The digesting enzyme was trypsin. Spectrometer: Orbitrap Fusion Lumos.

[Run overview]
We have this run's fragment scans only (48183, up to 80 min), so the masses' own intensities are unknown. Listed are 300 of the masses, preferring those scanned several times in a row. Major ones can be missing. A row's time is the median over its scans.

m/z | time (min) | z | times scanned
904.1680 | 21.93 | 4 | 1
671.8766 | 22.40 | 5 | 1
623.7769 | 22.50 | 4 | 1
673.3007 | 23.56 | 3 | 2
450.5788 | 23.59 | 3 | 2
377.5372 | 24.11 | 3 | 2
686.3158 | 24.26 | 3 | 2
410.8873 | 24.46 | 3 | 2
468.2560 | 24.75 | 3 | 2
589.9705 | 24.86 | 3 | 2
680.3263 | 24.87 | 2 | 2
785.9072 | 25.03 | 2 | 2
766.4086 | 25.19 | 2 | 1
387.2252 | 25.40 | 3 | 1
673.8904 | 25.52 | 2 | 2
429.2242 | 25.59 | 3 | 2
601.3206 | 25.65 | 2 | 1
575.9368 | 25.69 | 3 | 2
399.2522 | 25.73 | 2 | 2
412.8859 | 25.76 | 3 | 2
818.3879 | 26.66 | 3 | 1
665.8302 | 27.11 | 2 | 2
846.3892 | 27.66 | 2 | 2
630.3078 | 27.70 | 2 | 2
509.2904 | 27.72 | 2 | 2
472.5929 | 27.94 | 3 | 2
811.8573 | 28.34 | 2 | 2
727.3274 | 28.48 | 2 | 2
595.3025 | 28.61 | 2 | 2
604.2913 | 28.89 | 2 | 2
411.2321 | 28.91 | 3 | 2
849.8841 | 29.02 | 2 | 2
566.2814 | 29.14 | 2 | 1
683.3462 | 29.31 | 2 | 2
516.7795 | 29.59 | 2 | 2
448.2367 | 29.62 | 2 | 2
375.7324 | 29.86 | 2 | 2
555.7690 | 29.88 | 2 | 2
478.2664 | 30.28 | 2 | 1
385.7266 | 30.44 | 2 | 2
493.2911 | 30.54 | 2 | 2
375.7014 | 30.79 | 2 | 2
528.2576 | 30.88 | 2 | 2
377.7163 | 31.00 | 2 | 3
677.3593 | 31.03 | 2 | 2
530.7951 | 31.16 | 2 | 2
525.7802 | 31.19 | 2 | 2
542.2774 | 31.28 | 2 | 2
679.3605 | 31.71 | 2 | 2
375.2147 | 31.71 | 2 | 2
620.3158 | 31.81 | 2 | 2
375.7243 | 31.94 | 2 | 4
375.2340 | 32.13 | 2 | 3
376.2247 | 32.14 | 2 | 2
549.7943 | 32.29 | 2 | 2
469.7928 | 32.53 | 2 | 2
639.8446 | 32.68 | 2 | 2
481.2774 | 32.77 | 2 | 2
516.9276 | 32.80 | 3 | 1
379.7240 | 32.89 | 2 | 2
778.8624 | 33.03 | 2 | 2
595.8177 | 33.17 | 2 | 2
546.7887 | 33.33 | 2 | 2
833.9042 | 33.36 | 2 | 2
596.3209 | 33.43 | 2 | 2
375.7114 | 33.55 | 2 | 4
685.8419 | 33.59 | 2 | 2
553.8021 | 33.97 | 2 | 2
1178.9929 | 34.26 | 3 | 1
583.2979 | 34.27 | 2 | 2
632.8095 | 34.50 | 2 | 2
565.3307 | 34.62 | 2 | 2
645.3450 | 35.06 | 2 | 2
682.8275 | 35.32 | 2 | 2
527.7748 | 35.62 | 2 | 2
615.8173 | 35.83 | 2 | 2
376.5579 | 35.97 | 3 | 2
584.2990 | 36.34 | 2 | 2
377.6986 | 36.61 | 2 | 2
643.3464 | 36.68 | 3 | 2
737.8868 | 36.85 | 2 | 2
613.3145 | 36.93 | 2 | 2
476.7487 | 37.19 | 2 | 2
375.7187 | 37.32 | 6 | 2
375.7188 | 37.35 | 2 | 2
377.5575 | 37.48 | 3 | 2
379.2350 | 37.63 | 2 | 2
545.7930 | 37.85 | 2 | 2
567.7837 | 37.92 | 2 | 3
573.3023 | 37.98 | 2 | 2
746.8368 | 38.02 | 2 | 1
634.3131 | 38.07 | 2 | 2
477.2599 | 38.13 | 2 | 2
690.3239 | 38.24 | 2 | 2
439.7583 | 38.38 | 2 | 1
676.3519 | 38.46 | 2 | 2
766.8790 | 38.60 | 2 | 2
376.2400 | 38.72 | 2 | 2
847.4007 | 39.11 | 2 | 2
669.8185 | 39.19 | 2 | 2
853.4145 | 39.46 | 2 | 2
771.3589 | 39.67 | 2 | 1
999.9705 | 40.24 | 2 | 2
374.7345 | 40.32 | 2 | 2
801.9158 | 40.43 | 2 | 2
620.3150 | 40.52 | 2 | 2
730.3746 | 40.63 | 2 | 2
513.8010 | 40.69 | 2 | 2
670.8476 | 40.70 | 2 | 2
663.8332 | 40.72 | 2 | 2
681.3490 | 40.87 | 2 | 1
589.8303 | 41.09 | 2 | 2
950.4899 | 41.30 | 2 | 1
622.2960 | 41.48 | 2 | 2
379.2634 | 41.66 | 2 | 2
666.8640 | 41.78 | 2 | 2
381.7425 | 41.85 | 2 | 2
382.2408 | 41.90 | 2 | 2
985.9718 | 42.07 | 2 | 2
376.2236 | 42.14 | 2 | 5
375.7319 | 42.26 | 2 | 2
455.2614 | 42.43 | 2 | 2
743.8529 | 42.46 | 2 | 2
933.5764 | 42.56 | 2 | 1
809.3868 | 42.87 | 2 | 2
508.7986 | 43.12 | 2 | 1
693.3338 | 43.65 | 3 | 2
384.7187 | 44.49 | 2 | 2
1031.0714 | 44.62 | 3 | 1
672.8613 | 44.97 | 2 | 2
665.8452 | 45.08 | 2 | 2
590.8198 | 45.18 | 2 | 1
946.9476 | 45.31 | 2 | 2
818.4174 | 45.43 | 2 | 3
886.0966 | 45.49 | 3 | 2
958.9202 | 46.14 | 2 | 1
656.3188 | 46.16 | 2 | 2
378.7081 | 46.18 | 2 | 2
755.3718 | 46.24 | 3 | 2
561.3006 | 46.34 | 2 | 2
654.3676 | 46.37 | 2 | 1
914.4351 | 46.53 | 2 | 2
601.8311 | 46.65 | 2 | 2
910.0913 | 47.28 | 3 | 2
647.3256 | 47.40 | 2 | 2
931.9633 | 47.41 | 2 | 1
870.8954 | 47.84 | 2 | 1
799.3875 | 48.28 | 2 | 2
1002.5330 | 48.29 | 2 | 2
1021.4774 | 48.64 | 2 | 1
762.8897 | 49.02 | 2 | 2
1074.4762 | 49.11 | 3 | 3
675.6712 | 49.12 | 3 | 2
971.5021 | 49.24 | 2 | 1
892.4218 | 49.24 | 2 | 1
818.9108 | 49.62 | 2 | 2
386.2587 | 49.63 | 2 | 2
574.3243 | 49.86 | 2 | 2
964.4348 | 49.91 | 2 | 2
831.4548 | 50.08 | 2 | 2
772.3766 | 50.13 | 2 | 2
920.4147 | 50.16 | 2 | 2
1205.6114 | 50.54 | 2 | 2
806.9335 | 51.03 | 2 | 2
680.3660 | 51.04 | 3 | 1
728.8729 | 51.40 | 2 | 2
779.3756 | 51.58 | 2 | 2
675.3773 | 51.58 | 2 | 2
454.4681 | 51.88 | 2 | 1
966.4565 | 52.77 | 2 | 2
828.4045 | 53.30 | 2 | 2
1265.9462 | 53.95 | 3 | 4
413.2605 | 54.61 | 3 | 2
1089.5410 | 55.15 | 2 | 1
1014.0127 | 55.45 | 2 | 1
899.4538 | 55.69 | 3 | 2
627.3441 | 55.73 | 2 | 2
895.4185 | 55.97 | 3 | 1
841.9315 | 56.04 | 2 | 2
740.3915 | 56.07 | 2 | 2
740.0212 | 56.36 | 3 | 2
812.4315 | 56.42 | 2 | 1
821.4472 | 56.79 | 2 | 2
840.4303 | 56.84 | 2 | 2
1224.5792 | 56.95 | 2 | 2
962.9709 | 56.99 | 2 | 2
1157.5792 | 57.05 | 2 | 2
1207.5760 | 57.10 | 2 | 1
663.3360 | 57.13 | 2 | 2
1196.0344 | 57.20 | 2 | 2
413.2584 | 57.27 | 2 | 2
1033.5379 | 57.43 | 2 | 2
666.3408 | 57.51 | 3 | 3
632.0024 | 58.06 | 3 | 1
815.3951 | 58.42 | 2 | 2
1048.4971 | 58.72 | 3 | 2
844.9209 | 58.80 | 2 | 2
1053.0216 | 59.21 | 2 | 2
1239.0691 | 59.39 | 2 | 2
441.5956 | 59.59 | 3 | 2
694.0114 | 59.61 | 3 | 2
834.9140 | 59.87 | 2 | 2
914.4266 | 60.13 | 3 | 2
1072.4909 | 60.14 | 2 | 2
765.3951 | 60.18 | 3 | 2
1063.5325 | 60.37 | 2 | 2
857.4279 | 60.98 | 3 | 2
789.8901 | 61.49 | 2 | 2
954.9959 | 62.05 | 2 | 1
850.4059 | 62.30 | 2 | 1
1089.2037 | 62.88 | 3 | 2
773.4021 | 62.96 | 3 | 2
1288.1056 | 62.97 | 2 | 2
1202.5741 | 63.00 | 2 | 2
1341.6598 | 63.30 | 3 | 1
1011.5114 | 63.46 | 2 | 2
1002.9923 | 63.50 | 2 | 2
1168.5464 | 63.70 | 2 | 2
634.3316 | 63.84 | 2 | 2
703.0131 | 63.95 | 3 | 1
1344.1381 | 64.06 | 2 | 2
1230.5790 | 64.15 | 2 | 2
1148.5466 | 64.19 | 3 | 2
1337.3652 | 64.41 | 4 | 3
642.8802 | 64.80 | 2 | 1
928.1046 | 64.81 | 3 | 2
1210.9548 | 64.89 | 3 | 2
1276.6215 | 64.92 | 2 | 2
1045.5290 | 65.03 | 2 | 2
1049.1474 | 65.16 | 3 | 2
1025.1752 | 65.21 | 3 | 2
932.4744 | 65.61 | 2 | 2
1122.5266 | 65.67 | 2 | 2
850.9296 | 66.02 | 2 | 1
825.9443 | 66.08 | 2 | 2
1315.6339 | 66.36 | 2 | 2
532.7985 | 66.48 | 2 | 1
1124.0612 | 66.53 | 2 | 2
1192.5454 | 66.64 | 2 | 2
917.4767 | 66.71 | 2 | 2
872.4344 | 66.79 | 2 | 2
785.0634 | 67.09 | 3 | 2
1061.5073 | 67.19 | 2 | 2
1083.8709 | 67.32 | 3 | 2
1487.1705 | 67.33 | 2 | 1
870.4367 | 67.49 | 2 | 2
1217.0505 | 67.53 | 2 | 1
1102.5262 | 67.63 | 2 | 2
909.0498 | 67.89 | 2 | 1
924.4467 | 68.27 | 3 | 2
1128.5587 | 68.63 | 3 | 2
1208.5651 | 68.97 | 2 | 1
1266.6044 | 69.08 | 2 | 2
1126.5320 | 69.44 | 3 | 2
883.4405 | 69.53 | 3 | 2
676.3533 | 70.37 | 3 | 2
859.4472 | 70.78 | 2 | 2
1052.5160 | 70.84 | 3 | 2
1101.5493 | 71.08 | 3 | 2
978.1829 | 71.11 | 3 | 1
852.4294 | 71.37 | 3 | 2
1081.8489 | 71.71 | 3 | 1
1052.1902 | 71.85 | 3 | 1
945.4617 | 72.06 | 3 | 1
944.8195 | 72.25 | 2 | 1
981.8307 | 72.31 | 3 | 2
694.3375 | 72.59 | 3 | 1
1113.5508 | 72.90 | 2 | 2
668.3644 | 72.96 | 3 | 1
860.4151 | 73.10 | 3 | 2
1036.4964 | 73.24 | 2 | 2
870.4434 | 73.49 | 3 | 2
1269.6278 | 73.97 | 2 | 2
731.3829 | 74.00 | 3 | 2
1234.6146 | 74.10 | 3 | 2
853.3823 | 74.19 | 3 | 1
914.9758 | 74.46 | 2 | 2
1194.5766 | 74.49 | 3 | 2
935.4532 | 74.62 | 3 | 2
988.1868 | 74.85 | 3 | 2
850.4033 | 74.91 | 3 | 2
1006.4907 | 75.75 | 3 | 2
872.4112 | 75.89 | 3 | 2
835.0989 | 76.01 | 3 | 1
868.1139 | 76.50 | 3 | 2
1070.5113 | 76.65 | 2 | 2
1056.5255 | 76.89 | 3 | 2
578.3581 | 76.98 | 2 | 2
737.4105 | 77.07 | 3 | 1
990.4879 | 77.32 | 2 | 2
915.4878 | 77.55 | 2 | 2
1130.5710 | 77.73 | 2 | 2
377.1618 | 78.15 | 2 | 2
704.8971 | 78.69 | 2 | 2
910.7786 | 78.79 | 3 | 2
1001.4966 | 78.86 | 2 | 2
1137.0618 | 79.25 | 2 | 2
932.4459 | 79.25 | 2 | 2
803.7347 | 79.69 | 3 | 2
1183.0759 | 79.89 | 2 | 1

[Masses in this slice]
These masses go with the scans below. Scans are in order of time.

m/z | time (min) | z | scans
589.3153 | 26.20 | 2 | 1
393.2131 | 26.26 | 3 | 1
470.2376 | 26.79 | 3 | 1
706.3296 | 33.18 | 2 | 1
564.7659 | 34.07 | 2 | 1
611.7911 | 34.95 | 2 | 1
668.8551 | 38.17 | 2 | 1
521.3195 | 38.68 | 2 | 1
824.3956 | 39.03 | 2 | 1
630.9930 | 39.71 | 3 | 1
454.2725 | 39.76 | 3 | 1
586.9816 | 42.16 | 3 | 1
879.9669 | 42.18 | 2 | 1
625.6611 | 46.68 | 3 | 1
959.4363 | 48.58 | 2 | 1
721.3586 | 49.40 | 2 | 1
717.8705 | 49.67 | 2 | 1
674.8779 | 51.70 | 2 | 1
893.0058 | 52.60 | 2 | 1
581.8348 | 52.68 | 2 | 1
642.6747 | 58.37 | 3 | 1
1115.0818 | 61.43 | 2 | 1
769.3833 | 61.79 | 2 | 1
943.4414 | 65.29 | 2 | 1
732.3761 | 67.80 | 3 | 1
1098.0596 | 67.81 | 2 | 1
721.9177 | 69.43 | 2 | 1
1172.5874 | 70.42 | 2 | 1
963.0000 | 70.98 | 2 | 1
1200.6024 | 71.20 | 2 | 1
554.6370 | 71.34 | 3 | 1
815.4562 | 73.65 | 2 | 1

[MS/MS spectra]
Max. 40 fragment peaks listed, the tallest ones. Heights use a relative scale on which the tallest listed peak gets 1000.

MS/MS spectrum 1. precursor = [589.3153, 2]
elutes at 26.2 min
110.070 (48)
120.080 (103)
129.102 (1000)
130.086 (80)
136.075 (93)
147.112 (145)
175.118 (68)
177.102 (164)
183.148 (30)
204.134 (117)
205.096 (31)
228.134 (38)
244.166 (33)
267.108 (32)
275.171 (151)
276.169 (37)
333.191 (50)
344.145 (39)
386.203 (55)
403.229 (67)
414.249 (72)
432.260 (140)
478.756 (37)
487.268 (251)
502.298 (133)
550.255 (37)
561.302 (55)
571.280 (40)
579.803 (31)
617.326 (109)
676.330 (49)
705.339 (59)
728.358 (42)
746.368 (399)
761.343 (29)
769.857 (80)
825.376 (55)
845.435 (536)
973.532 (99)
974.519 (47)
Matches:
1) GFKVEDVQAGK (prob. 99%)
Peak identities:
120.080 → F immonium
129.102 → y1-H2O
130.086 → y1-NH3
147.112 → y1
177.102 → a2
204.134 → y2
205.096 → b2
228.134 → internal-VQ
275.171 → y3
276.169 → internal-FK
333.191 → b3
344.145 → internal-VED
386.203 → y4-NH3
403.229 → y4
414.249 → b4-H2O
432.260 → b4
478.756 → y9-NH3(2+)
487.268 → y9(2+)
502.298 → y5
561.302 → b5
617.326 → y6
676.330 → b6
728.358 → y7-H2O
746.368 → y7
845.435 → y8
973.532 → y9

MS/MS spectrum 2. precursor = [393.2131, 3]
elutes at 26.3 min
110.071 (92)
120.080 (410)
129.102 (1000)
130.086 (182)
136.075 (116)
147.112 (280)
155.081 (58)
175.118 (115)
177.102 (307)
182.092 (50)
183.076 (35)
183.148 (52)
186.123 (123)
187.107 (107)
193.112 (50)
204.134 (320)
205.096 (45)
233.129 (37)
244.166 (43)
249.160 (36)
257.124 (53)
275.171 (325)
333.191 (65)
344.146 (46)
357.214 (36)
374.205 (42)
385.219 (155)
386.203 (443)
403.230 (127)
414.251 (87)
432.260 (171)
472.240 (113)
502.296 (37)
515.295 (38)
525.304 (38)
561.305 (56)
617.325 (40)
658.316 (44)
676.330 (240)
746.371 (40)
Same neutral mass as scan 1, in a different charge state and at about the same time. Shared peaks include that scan's b6, y1, y2, y3, y4, y5, y6 and y7.
Matches:
1) GFKVEDVQAGK (prob. 99%)
Peak identities:
120.080 → F immonium
129.102 → y1-H2O
130.086 → y1-NH3
147.112 → y1
177.102 → a2
186.123 → y2-H2O
187.107 → y2-NH3
204.134 → y2
205.096 → b2
257.124 → internal-QAG
275.171 → y3
333.191 → b3
344.146 → internal-VED
357.214 → internal-KVE
374.205 → y10(3+)
385.219 → y4-H2O
386.203 → y4-NH3
403.230 → y4
414.251 → b4-H2O
432.260 → b4
472.240 → internal-KVED
502.296 → y5
561.305 → b5
617.325 → y6
658.316 → b6-H2O
676.330 → b6
746.371 → y7

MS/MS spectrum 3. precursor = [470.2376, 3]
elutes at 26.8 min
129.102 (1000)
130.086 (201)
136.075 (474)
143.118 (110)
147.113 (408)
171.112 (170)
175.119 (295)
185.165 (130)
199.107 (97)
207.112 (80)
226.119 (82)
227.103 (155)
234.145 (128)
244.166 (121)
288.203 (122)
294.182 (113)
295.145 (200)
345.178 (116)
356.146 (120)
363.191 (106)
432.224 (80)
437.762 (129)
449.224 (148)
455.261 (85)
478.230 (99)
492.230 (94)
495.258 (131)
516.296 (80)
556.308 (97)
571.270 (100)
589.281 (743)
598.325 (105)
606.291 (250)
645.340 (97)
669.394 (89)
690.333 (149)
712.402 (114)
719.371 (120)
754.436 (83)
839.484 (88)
Matches:
1) KSFDQLTPEESK (prob. 99%)
Peak identities:
129.102 → y1-H2O
130.086 → y1-NH3
147.113 → y1
199.107 → b2-NH3
234.145 → y2
295.145 → y5(2+)
345.178 → y3-H2O
356.146 → internal-PEE
363.191 → y3
478.230 → b4
492.230 → y4
571.270 → y5-H2O
589.281 → y5
606.291 → b5
690.333 → y6
719.371 → b6

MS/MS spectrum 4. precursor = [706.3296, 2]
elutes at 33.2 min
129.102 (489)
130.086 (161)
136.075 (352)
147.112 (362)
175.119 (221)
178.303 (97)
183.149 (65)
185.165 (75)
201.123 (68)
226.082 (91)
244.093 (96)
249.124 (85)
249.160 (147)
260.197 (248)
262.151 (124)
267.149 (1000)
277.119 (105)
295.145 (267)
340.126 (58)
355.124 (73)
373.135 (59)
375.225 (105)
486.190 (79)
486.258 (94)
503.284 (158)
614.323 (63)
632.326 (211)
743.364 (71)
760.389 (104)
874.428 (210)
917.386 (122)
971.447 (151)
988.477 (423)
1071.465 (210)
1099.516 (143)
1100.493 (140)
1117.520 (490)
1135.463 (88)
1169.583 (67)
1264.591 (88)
Matches:
1) FFENNQEQDLK (prob. 99%)
Peak identities:
129.102 → y1-H2O
130.086 → y1-NH3
147.112 → y1
226.082 → internal-EN-H2O
244.093 → internal-EN
249.124 → internal-FE-CO
260.197 → y2
267.149 → a2
277.119 → internal-FE
295.145 → b2
355.124 → internal-EQD-H2O
373.135 → internal-EQD
375.225 → y3
486.258 → y4-NH3
503.284 → y4
614.323 → y5-H2O
632.326 → y5
743.364 → y6-NH3
760.389 → y6
874.428 → y7
971.447 → y8-NH3
988.477 → y8
1099.516 → y9-H2O
1100.493 → y9-NH3
1117.520 → y9
1264.591 → y10

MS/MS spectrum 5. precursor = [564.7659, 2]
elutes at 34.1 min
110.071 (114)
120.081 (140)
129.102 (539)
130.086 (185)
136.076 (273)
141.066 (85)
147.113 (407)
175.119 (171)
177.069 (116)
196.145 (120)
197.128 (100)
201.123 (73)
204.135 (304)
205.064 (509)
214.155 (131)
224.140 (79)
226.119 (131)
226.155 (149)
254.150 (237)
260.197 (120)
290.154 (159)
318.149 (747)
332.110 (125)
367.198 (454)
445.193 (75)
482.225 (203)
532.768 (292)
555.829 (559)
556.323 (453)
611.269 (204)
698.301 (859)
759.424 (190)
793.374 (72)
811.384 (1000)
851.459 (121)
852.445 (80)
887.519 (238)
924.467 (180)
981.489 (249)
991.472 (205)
Matches:
1) M[+15.9949]GLLSEDYGK (prob. 99%)
Peak identities:
129.102 → y1-H2O
130.086 → y1-NH3
136.076 → Y immonium
141.066 → b2-CH4SO
147.113 → y1
177.069 → a2
201.123 → internal-LS
204.135 → y2
205.064 → b2
254.150 → b3-CH4SO
290.154 → a3
318.149 → b3
332.110 → internal-SED
367.198 → y3
445.193 → internal-LSED
482.225 → y4
532.768 → precursor-CH4SO(2+)
611.269 → y5
698.301 → y6
793.374 → y7-H2O
811.384 → y7
924.467 → y8
981.489 → y9

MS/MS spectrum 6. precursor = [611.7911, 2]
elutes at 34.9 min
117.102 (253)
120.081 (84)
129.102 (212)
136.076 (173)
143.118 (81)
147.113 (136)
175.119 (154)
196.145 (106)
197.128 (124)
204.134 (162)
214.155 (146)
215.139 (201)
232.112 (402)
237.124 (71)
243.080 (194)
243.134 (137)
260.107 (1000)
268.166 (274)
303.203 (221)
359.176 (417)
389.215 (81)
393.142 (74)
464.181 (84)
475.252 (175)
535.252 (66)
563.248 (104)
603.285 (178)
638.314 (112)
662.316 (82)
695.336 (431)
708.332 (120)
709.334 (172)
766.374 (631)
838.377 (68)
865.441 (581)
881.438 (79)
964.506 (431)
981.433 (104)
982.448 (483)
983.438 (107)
Matches:
1) QIGSEGFN[+0.9840]VDR (prob. 45%)
Peak identities:
120.081 → F immonium
175.119 → y1
214.155 → a2
389.215 → y3
603.285 → precursor-NH3(2+)
708.332 → y6
981.433 → y9

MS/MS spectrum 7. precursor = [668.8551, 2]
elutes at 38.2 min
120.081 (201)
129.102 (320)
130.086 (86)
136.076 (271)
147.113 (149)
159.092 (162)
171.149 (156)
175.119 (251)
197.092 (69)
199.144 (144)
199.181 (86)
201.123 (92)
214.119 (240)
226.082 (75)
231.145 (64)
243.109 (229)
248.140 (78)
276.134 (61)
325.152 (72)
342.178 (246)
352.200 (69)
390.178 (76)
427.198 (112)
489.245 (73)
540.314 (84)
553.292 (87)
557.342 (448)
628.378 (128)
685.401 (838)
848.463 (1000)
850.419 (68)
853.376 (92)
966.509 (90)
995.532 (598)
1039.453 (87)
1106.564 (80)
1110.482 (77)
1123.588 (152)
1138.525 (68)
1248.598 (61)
Matches:
1) VNQFYGAPTAIR (prob. 99%)
Peak identities:
120.081 → F immonium
136.076 → Y immonium
175.119 → y1
197.092 → b2-NH3
214.119 → b2
243.109 → internal-NQ
248.140 → internal-QF-CO
276.134 → internal-QF
325.152 → b3-NH3
342.178 → b3
390.178 → internal-NQF
489.245 → b4
540.314 → y5-NH3
553.292 → y10-H2O(2+)
557.342 → y5
628.378 → y6
685.401 → y7
848.463 → y8
995.532 → y9
1106.564 → y10-NH3
1123.588 → y10

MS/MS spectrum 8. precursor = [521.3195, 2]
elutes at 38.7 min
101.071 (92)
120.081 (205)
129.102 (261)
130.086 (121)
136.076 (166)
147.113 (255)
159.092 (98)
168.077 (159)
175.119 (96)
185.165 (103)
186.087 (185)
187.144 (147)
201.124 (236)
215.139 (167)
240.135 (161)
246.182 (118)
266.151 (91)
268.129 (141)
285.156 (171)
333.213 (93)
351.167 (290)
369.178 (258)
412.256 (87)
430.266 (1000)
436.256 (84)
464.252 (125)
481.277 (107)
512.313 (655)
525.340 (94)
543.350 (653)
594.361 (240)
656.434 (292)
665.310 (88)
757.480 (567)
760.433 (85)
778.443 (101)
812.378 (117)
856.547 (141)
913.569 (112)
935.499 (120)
Matches:
1) QGVTILPSVK (prob. 99%)
Peak identities:
101.071 → a1
129.102 → y1-H2O
130.086 → y1-NH3
147.113 → y1
168.077 → b2-H2O
186.087 → b2
187.144 → internal-TI-CO
201.124 → internal-VT
215.139 → internal-TI
246.182 → y2
268.129 → b3-NH3
285.156 → b3
333.213 → y3
369.178 → b4-NH3
412.256 → y4-H2O
430.266 → y4
481.277 → b5-H2O
512.313 → precursor-H2O(2+)
525.340 → y5-H2O
543.350 → y5
594.361 → b6-H2O
656.434 → y6
757.480 → y7
778.443 → b8-H2O
856.547 → y8
913.569 → y9

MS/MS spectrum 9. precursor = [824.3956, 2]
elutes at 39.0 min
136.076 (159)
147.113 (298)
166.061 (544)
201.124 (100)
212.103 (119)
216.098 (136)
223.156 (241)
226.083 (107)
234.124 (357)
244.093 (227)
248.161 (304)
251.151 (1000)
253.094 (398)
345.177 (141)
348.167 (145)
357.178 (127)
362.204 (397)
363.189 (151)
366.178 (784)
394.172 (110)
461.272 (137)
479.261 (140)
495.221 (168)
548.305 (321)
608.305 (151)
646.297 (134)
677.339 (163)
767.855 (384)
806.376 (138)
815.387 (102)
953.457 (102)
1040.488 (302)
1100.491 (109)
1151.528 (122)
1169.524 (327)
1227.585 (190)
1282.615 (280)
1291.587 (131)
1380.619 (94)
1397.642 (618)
Matches: no reliable match

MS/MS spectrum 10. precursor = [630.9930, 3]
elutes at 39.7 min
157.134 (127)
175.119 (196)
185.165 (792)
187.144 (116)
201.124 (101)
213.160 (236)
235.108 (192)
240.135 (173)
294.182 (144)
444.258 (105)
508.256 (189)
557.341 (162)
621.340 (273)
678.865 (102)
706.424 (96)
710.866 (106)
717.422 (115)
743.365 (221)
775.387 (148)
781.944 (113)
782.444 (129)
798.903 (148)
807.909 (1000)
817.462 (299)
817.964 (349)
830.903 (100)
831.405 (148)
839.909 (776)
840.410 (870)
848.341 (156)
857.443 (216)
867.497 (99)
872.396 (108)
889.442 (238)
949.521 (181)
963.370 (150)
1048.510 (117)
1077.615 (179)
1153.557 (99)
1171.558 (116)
Matches:
1) LVEENRVDESVLSM[+15.9949]VR (prob. 99%)
Peak identities:
175.119 → y1
185.165 → a2
213.160 → b2
444.258 → y4-CH4SO
508.256 → y4
557.341 → y5-CH4SO
621.340 → y5
678.865 → y12-CH4SO(2+)
710.866 → y12(2+)
775.387 → y13(2+)
807.909 → y14-CH4SO(2+)
830.903 → y14-H2O(2+)
831.405 → y14-H2O(2+) isotope
839.909 → y14(2+)
840.410 → y14(2+) isotope
857.443 → y15-CH4SO(2+)
889.442 → y15(2+)
1153.557 → b10-H2O
1171.558 → b10

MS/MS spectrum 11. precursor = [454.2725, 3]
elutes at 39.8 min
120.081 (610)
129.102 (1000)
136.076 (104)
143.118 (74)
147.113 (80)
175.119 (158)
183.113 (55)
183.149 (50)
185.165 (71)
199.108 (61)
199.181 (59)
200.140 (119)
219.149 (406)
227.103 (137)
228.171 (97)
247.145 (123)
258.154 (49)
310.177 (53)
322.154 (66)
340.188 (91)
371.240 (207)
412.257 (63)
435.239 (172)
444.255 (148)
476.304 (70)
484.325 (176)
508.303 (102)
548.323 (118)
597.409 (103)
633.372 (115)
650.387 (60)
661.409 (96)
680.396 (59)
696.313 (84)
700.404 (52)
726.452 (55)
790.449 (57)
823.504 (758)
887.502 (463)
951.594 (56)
Matches:
1) VFVKPEIIIM[+15.9949]R (prob. 99%)
Peak identities:
120.081 → F immonium
175.119 → y1
219.149 → a2
247.145 → b2
258.154 → y2-CH4SO
322.154 → y2
340.188 → internal-PEI
371.240 → y3-CH4SO
412.257 → y7-CH4SO(2+)
435.239 → y3
444.255 → y7(2+)
476.304 → y8-CH4SO(2+)
484.325 → y4-CH4SO
508.303 → y8(2+)
548.323 → y4
597.409 → y5-CH4SO
661.409 → y5
700.404 → b6
726.452 → y6-CH4SO
790.449 → y6
823.504 → y7-CH4SO
887.502 → y7
951.594 → y8-CH4SO

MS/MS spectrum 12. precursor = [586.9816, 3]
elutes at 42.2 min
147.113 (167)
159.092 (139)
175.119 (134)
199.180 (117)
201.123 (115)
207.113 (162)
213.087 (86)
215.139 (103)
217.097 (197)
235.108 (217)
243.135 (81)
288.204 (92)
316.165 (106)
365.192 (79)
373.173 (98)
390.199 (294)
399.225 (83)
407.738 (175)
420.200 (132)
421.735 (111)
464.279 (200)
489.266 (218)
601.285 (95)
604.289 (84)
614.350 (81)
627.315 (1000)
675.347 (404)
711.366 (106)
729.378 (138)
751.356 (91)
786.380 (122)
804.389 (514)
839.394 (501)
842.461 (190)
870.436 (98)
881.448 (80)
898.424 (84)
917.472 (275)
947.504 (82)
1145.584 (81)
Matches: no peptide assigned

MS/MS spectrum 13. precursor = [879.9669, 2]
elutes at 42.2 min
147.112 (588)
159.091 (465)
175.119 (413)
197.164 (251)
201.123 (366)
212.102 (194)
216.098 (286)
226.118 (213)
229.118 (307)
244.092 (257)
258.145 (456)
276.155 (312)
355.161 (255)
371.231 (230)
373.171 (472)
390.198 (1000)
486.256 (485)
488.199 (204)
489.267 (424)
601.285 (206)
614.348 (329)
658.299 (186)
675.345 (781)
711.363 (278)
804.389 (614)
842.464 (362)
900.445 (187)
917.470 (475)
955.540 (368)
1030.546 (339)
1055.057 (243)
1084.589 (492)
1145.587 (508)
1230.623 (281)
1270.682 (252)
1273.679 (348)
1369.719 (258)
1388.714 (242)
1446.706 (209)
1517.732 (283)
Matches: not identified

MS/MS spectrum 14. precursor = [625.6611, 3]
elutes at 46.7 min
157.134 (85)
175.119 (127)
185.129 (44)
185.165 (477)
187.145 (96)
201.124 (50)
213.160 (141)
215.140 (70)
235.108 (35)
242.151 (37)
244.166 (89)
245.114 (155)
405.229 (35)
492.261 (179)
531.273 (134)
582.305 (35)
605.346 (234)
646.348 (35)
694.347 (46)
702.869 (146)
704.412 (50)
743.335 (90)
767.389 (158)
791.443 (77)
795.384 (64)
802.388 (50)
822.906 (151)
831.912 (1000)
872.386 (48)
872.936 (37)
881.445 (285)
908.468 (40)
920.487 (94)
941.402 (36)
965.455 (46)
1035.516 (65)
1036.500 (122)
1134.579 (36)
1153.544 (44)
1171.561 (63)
Against scan 10, the neutral mass is about 16.00 Da lighter. Shared peaks include scan 10's b2, b10 and y1. Moved by the same mass, divided by the ion's charge: scan 10's y4 to 492.261, y5 to 605.346, y12(2+) to 702.869, y13(2+) to 767.389, y14(2+) to 831.912.
Matches:
1) LVEENRVDESVLSMVR (prob. 99%)
Peak identities:
175.119 → y1
185.165 → a2
201.124 → internal-LS
213.160 → b2
405.229 → y3
492.261 → y4
605.346 → y5
702.869 → y12(2+)
704.412 → y6
767.389 → y13(2+)
791.443 → y7
822.906 → y14-H2O(2+)
831.912 → y14(2+)
872.936 → y15-NH3(2+)
881.445 → y15(2+)
920.487 → y8
1035.516 → y9
1134.579 → y10
1153.544 → b10-H2O
1171.561 → b10

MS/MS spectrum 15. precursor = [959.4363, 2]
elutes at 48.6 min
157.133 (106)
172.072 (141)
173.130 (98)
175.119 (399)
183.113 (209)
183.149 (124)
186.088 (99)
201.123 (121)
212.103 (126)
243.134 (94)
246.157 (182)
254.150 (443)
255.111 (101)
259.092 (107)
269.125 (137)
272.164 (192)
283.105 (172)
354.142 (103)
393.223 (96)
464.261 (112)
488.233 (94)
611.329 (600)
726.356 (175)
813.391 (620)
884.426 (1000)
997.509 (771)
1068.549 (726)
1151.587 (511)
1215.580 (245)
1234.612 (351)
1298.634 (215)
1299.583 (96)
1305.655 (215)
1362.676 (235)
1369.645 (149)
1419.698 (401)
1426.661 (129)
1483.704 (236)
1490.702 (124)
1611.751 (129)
Matches:
1) GNAGAGGAM[+15.9949]M[+15.9949]ALASDFAFAR (prob. 99%)
Peak identities:
172.072 → b2
175.119 → y1
186.088 → internal-NA
246.157 → y2
283.105 → b4-NH3
354.142 → b5-NH3
393.223 → y3
464.261 → y4
611.329 → y5
726.356 → y6
813.391 → y7
884.426 → y8
997.509 → y9
1068.549 → y10
1151.587 → y11-CH4SO
1215.580 → y11
1483.704 → y15-CH4SO
1611.751 → y17-CH4SO

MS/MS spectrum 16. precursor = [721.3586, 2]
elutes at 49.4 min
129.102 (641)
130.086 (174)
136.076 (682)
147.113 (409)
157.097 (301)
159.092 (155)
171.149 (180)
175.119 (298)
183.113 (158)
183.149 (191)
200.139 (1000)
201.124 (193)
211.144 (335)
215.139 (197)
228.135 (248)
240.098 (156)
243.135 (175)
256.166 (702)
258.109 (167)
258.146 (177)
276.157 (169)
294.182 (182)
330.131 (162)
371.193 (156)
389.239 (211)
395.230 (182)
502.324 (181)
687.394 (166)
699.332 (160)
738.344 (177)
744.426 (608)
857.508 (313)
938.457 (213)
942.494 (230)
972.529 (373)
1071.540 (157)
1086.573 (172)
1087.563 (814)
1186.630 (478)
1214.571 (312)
Matches:
1) QELEAEYLATFK (prob. 90%)
Peak identities:
129.102 → y1-H2O
130.086 → y1-NH3
136.076 → Y immonium
147.113 → y1
240.098 → b2-H2O
258.109 → b2
294.182 → y2
330.131 → internal-EAE
371.193 → b3
395.230 → y3
942.494 → y8
1071.540 → y9

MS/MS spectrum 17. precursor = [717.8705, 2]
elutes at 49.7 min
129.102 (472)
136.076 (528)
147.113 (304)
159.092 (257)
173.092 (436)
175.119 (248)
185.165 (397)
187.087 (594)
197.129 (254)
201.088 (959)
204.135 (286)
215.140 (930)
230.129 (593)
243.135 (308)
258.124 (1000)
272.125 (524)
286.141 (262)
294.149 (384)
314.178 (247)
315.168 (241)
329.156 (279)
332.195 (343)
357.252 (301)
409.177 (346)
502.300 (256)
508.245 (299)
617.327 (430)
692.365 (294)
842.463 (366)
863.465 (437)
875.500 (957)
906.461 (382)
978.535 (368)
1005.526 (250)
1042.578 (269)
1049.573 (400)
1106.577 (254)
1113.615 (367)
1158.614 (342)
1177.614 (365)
Matches:
1) AWATVDVALVDM[+15.9949]K (prob. 99%)
Peak identities:
129.102 → y1-H2O
147.113 → y1
159.092 → W immonium
230.129 → a2
258.124 → b2
286.141 → internal-DVA
294.149 → y2
409.177 → y3
508.245 → y4
692.365 → y6
842.463 → y8-CH4SO
906.461 → y8
1005.526 → y9
1042.578 → y10-CH4SO
1106.577 → y10
1113.615 → y11-CH4SO
1177.614 → y11
Further peaks fit a co-eluting peptide: EIAEQFVDAVQGK, 2+, precursor 717.37. Ions: y2 204.135, b2 243.135, y3 332.195, y5 502.300, y6 617.327, y8 863.465

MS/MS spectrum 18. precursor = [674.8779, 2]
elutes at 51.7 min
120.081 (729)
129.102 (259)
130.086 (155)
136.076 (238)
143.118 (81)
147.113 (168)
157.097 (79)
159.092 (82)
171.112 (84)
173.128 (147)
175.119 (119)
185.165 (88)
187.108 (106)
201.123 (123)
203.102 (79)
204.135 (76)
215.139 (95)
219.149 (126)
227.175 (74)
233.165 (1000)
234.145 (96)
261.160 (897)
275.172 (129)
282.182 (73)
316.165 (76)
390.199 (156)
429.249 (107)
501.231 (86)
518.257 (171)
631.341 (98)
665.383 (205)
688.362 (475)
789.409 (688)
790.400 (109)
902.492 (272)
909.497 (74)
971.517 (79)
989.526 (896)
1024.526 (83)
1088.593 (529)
Matches:
1) LFVSLTGLQDAGK (prob. 99%)
Peak identities:
120.081 → F immonium
129.102 → y1-H2O
130.086 → y1-NH3
143.118 → internal-GL-CO
147.113 → y1
171.112 → internal-GL
173.128 → internal-SL-CO
187.108 → y2-NH3
201.123 → internal-SL
204.135 → y2
215.139 → internal-LT
233.165 → a2
261.160 → b2
275.172 → y3
390.199 → y4
429.249 → b4-H2O
501.231 → y5-NH3
518.257 → y5
631.341 → y6
688.362 → y7
789.409 → y8
902.492 → y9
971.517 → y10-H2O
989.526 → y10
1088.593 → y11

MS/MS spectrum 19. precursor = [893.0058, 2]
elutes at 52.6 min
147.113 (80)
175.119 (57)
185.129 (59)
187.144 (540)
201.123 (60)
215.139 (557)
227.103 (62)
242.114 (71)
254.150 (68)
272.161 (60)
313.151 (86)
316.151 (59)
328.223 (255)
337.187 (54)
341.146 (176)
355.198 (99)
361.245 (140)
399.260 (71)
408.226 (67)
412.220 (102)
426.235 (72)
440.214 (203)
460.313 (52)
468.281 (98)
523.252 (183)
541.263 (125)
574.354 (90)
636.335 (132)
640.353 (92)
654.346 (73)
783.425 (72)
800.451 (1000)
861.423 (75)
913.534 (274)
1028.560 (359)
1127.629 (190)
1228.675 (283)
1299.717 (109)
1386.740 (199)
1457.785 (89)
Matches:
1) TILASATVDIPENVTIK (prob. 99%)
Peak identities:
147.113 → y1
185.129 → internal-LA
187.144 → a2
201.123 → internal-TV
215.139 → b2
227.103 → internal-PE
254.150 → internal-LAS-H2O
272.161 → internal-LAS
316.151 → internal-TVD
328.223 → b3
341.146 → internal-PEN
361.245 → y3
399.260 → b4
440.214 → internal-PENV
460.313 → y4
468.281 → b5-H2O
541.263 → internal-PENVT
574.354 → y5
654.346 → internal-PENVTI
783.425 → y7-NH3
800.451 → y7
913.534 → y8
1028.560 → y9
1127.629 → y10
1228.675 → y11
1299.717 → y12
1386.740 → y13
1457.785 → y14

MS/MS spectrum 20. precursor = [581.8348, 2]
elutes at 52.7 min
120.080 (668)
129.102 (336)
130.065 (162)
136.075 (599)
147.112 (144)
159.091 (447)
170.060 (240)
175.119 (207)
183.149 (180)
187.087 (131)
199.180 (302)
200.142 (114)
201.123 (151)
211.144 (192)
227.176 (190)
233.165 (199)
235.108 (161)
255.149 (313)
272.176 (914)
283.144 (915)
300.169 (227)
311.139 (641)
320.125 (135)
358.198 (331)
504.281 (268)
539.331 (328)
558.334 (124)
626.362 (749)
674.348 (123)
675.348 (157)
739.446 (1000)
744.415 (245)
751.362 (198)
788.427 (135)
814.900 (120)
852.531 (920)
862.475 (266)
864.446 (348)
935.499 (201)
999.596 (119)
Matches:
1) YFIISPLGPR (prob. 99%)
Peak identities:
120.080 → F immonium
136.075 → Y immonium
175.119 → y1
183.149 → internal-PL-CO
199.180 → internal-II-CO
201.123 → internal-IS
211.144 → internal-PL
227.176 → internal-II
255.149 → y2-NH3
283.144 → a2
311.139 → b2
539.331 → y5
626.362 → y6
739.446 → y7
852.531 → y8
999.596 → y9

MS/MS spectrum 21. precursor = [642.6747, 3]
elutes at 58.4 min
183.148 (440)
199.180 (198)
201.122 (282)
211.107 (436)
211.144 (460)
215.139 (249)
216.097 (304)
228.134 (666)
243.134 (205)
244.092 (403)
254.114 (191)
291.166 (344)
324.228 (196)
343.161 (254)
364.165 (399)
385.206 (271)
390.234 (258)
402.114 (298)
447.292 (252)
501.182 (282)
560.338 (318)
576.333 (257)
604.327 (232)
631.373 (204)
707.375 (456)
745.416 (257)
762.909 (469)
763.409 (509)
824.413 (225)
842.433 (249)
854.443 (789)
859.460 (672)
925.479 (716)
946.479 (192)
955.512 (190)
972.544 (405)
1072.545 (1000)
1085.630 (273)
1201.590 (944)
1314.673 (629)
Matches:
1) VQSSPLLEFAFMEATKK (prob. 99%)
Peak identities:
183.148 → internal-PL-CO
211.107 → b2-NH3
211.144 → internal-PL
215.139 → internal-LE-CO
216.097 → internal-QS
228.134 → b2
243.134 → internal-LE
324.228 → internal-PLL
385.206 → internal-SSPL
447.292 → y4
576.333 → y5
707.375 → y6
762.909 → y13(2+)
763.409 → y13(2+) isotope
854.443 → y7
925.479 → y8
1072.545 → y9
1201.590 → y10
1314.673 → y11

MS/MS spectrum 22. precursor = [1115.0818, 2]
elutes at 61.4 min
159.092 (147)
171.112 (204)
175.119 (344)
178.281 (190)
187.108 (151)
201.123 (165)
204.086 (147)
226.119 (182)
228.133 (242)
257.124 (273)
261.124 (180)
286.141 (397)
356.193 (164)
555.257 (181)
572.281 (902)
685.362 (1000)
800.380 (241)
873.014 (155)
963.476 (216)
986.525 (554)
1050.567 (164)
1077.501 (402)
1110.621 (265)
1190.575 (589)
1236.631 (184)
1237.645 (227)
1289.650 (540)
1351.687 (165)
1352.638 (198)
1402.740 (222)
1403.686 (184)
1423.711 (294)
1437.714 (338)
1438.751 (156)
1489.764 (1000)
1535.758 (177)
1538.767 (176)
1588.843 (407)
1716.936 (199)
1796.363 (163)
Matches:
1) GIDVQQVSLVINYDLPGNRE (prob. 99%)
Peak identities:
171.112 → b2
187.108 → internal-VS
201.123 → internal-SL
228.133 → internal-VQ
257.124 → internal-QQ
286.141 → b3
356.193 → internal-VQQ
555.257 → y5-NH3
572.281 → y5
685.362 → y6
800.380 → y7
1077.501 → y9
1190.575 → y10
1289.650 → y11
1402.740 → y12
1489.764 → y13
1588.843 → y14

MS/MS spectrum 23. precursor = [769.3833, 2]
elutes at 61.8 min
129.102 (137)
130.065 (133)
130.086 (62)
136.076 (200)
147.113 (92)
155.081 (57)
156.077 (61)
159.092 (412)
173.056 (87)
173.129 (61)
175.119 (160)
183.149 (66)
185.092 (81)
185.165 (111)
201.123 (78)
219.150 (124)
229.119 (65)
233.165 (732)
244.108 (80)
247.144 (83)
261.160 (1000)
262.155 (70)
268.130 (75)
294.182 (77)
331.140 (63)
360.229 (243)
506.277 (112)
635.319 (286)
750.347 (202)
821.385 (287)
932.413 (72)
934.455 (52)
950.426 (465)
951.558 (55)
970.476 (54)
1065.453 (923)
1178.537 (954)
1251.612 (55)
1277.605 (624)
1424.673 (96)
Matches:
1) IFVLDEADEMLSR (prob. 99%)
Peak identities:
173.129 → internal-LS-CO
175.119 → y1
201.123 → internal-LS
219.150 → internal-FV-CO
229.119 → internal-LD
233.165 → a2
247.144 → internal-FV
261.160 → b2
262.155 → y2
360.229 → b3
506.277 → y4
635.319 → y5
750.347 → y6
821.385 → y7
932.413 → y8-H2O
950.426 → y8
1065.453 → y9
1178.537 → y10
1277.605 → y11
1424.673 → y12

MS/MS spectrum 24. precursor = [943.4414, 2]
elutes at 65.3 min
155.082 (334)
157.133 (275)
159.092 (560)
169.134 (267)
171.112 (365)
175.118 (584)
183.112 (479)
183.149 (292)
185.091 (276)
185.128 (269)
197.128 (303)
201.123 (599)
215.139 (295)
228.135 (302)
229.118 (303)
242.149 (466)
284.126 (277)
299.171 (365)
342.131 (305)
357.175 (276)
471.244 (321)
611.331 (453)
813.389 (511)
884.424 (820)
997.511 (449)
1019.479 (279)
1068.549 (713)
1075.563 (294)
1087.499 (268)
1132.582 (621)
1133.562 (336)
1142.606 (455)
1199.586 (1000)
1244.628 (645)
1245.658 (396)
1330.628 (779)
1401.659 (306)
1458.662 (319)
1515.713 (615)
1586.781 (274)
Against scan 15, this peptide measures about 31.99 Da lighter. Shared peaks include scan 15's y1, y5, y7, y8, y9 and y10.
Matches:
1) GNAGAGGAMMALASDFAFAR (prob. 99%)
Peak identities:
175.118 → y1
611.331 → y5
813.389 → y7
884.424 → y8
997.511 → y9
1068.549 → y10
1199.586 → y11
1330.628 → y12
1401.659 → y13
1515.713 → y15

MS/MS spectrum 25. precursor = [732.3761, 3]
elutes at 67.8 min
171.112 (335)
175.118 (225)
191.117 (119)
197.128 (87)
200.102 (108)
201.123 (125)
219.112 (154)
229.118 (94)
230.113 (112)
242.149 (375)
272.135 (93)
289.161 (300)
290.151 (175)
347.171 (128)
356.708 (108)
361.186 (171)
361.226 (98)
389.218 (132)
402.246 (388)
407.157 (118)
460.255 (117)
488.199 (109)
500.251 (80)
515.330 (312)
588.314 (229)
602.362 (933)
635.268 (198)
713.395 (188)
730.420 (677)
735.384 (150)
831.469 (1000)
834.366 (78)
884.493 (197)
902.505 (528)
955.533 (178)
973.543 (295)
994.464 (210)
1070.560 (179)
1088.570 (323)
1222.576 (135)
Matches:
1) VAAFAQFGSDLDAATQSLLNR (prob. 99%)
Peak identities:
171.112 → b2
175.118 → y1
191.117 → internal-AF-CO
200.102 → internal-AQ
201.123 → internal-SL
219.112 → internal-AF
229.118 → internal-DL
230.113 → internal-TQ
242.149 → b3
272.135 → y2-NH3
289.161 → y2
290.151 → internal-AAF
347.171 → internal-FAQ
356.708 → y6-H2O(2+)
361.186 → internal-AAFA
361.226 → a4
389.218 → b4
402.246 → y3
407.157 → internal-FGSD
460.255 → b5
515.330 → y4
588.314 → b6
602.362 → y5
713.395 → y6-NH3
730.420 → y6
735.384 → b7
831.469 → y7
884.493 → y8-H2O
902.505 → y8
955.533 → y9-H2O
973.543 → y9
994.464 → b10
1070.560 → y10-H2O
1088.570 → y10
1222.576 → b12

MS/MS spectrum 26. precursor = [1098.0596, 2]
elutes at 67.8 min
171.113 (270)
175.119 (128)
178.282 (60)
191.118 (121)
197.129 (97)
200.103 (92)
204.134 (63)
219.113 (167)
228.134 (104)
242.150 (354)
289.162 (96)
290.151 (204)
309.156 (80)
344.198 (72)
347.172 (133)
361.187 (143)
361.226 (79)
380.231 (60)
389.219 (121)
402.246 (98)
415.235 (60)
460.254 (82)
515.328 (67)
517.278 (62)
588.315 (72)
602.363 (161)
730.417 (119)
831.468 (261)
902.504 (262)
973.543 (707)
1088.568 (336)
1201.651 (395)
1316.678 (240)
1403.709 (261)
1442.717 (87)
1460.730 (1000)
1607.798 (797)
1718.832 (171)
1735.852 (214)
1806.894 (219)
Same neutral mass as scan 25, at another charge and at about the same time. The peaks in common include scan 25's y3, y4, y5, y6, y7, y8, y9 and y10.
Matches:
1) VAAFAQFGSDLDAATQSLLNR (prob. 99%)
Peak identities:
171.113 → b2
175.119 → y1
191.118 → internal-AF-CO
200.103 → internal-AQ
219.113 → internal-AF
228.134 → internal-LN
242.150 → b3
289.162 → y2
290.151 → internal-AAF
347.172 → internal-FAQ
361.187 → internal-AAFA
389.219 → b4
402.246 → y3
460.254 → b5
515.328 → y4
588.315 → b6
602.363 → y5
730.417 → y6
831.468 → y7
902.504 → y8
973.543 → y9
1088.568 → y10
1201.651 → y11
1316.678 → y12
1403.709 → y13
1442.717 → y14-H2O
1460.730 → y14
1607.798 → y15
1718.832 → y16-NH3
1735.852 → y16
1806.894 → y17

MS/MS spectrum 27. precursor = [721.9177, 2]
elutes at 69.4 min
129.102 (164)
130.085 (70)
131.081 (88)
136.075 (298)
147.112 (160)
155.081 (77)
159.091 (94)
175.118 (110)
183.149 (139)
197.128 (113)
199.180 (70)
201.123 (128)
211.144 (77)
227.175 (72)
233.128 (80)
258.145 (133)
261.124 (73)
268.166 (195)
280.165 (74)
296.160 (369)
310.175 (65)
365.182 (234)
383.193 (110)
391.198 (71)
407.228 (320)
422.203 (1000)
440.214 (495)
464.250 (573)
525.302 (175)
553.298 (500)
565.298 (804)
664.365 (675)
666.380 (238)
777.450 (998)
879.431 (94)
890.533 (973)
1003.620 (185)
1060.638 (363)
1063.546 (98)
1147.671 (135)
Matches:
1) [-17.0265]-QLASGLLLVTGPYK (prob. 99%)
Peak identities:
129.102 → y1-H2O
130.085 → y1-NH3
136.075 → Y immonium
147.112 → y1
155.081 → internal-GP
197.128 → a2
199.180 → internal-LL-CO
201.123 → internal-VT
227.175 → internal-LL
233.128 → internal-PY-CO
258.145 → internal-SGL
261.124 → internal-PY
268.166 → a3
296.160 → b3
310.175 → y2
365.182 → b4-H2O
383.193 → b4
407.228 → y3
422.203 → b5-H2O
440.214 → b5
464.250 → y4
525.302 → a6
553.298 → b6
565.298 → y5
664.365 → y6
666.380 → b7
777.450 → y7
890.533 → y8
1003.620 → y9
1060.638 → y10
1147.671 → y11

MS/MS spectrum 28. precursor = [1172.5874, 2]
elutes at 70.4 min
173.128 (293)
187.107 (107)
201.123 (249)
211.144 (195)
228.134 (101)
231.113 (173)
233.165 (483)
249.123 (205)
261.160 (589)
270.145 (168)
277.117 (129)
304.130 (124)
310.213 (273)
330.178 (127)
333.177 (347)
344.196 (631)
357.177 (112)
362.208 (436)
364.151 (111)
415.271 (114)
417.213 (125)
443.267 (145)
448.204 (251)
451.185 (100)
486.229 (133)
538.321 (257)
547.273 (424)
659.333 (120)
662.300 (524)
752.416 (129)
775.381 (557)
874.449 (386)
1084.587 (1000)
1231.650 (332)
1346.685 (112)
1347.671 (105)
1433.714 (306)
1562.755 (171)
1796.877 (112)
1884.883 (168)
Matches:
1) LFTVSSFESDFPLVLDVDGEK (prob. 99%)
Peak identities:
173.128 → internal-TV-CO
187.107 → internal-VS
201.123 → internal-TV
211.144 → internal-PL
231.113 → internal-FT-H2O
233.165 → a2
249.123 → internal-FT
261.160 → b2
277.117 → internal-FE
310.213 → internal-PLV
333.177 → y3
344.196 → b3-H2O
362.208 → b3
364.151 → internal-SFE
443.267 → b4-H2O
448.204 → y4
451.185 → internal-SSFE
538.321 → internal-PLVLD
547.273 → y5
662.300 → y6
775.381 → y7
874.449 → y8
1084.587 → y10
1231.650 → y11
1346.685 → y12
1433.714 → y13
1562.755 → y14
1796.877 → y16

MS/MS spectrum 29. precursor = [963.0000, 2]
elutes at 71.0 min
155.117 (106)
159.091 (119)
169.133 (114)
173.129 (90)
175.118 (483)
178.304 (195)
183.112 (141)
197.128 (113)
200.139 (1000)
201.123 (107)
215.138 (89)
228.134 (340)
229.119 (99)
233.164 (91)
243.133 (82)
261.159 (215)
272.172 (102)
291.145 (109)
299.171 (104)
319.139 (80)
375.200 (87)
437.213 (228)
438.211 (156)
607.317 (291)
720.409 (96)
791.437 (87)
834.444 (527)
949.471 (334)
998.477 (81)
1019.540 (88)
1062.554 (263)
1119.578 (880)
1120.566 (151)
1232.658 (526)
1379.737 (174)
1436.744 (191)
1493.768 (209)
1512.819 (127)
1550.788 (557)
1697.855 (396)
Matches:
1) NIFGGGFLGLDNIGIFDR (prob. 99%)
Peak identities:
175.118 → y1
200.139 → a2
201.123 → internal-LD-CO
228.134 → b2
229.119 → internal-LD
233.164 → internal-IF-CO
261.159 → internal-IF
319.139 → internal-FGGG
375.200 → b3
437.213 → y3
607.317 → y5
720.409 → y6
834.444 → y7
949.471 → y8
1062.554 → y9
1119.578 → y10
1232.658 → y11
1379.737 → y12
1436.744 → y13
1493.768 → y14
1550.788 → y15
1697.855 → y16

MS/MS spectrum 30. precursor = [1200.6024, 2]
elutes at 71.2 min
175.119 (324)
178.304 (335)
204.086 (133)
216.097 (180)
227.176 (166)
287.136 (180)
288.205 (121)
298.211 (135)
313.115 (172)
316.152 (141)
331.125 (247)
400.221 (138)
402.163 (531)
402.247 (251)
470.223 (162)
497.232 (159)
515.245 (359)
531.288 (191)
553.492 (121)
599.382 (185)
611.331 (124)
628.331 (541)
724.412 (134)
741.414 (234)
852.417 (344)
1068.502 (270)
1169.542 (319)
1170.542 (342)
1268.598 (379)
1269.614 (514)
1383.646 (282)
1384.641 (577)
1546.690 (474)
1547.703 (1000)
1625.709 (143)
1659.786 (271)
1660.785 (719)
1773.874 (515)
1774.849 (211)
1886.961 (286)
Matches:
1) DSQALLLLYDVTSESSFENIR (prob. 99%)
Peak identities:
175.119 → y1
216.097 → internal-SQ
227.176 → internal-LL
287.136 → internal-SQA
288.205 → y2
298.211 → internal-ALL
313.115 → b3-H2O
316.152 → internal-DVT
331.125 → b3
400.221 → internal-SQAL
402.163 → b4
402.247 → y3
497.232 → b5-H2O
515.245 → b5
531.288 → y4
628.331 → b6
741.414 → b7
852.417 → y7
1068.502 → y9
1169.542 → y10
1170.542 → y10 isotope
1268.598 → y11
1383.646 → y12
1546.690 → y13
1659.786 → y14

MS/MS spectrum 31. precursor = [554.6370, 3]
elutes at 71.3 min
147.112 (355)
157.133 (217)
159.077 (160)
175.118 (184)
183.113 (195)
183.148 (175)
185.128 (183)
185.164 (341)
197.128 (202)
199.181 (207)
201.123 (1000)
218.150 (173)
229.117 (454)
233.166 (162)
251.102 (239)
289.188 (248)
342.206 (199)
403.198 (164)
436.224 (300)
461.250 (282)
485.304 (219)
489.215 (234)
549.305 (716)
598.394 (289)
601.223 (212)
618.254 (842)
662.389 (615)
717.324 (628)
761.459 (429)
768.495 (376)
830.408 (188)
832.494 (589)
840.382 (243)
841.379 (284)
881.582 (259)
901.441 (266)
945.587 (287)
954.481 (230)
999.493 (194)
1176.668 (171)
Matches:
1) M[+15.9949]GGLNEVLAVLLM[+15.9949]AAK (prob. 99%)
Peak identities:
147.112 → y1
157.133 → internal-LA-CO
185.128 → internal-LA
201.123 → y2-NH3
218.150 → y2
229.117 → internal-EV
289.188 → y3
403.198 → internal-LM[+15.9949]AA
436.224 → y4
485.304 → y5-CH4SO
489.215 → b5
549.305 → y5
598.394 → y6-CH4SO
601.223 → b6-NH3
618.254 → b6
662.389 → y6
717.324 → b7
761.459 → y7
768.495 → y8-CH4SO
830.408 → b8
832.494 → y8
881.582 → y9-CH4SO
901.441 → b9
945.587 → y9

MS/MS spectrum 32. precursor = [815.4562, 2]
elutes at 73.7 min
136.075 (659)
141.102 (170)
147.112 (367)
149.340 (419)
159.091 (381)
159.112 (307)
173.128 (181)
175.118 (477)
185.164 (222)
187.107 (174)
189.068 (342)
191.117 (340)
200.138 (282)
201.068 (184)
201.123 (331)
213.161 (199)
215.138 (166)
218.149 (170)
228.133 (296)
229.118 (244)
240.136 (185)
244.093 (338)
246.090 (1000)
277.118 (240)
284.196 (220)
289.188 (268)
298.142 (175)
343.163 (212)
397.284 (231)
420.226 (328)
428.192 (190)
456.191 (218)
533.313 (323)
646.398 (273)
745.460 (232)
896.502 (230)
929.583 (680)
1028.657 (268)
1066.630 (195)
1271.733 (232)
Compared with scan 31, this peptide measures about 31.99 Da lighter. Shared peaks include scan 31's y1, y2 and y3.
Matches:
1) MGGLNEVLAVLLMAAK (prob. 99%)
Peak identities:
147.112 → y1
185.164 → internal-VL-CO
189.068 → b2
200.138 → y2-H2O
201.123 → y2-NH3
213.161 → internal-VL
218.149 → y2
228.133 → internal-LN
229.118 → internal-EV
244.093 → internal-NE
246.090 → b3
284.196 → internal-VLA
289.188 → y3
420.226 → y4
456.191 → b5-NH3
533.313 → y5
646.398 → y6
745.460 → y7
929.583 → y9
1028.657 → y10
1271.733 → y12

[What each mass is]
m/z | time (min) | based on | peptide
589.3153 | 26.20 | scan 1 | GFKVEDVQAGK
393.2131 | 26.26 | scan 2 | GFKVEDVQAGK
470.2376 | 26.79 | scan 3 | KSFDQLTPEESK
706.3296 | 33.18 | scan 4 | FFENNQEQDLK
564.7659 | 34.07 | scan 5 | M[+15.9949]GLLSEDYGK
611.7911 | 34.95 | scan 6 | QIGSEGFN[+0.9840]VDR (only a guess)
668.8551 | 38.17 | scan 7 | VNQFYGAPTAIR
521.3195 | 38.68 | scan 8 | QGVTILPSVK
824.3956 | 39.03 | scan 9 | unlabelled
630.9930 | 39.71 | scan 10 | LVEENRVDESVLSM[+15.9949]VR
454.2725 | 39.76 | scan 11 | VFVKPEIIIM[+15.9949]R
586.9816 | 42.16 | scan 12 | unlabelled
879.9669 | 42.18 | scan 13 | unlabelled
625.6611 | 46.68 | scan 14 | LVEENRVDESVLSMVR
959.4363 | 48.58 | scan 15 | GNAGAGGAM[+15.9949]M[+15.9949]ALASDFAFAR
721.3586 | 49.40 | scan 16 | QELEAEYLATFK
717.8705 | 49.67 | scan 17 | AWATVDVALVDM[+15.9949]K
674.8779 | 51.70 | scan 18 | LFVSLTGLQDAGK
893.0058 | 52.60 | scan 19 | TILASATVDIPENVTIK
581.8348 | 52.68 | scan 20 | YFIISPLGPR
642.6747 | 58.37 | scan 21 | VQSSPLLEFAFMEATKK
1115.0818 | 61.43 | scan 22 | GIDVQQVSLVINYDLPGNRE
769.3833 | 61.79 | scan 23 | IFVLDEADEMLSR
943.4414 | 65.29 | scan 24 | GNAGAGGAMMALASDFAFAR
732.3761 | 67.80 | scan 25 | VAAFAQFGSDLDAATQSLLNR
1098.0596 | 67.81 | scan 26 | VAAFAQFGSDLDAATQSLLNR
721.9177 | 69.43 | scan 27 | [-17.0265]-QLASGLLLVTGPYK
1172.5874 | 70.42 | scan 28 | LFTVSSFESDFPLVLDVDGEK
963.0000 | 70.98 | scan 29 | NIFGGGFLGLDNIGIFDR
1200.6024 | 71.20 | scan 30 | DSQALLLLYDVTSESSFENIR
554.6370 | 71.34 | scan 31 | M[+15.9949]GGLNEVLAVLLM[+15.9949]AAK
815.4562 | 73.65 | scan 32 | MGGLNEVLAVLLMAAK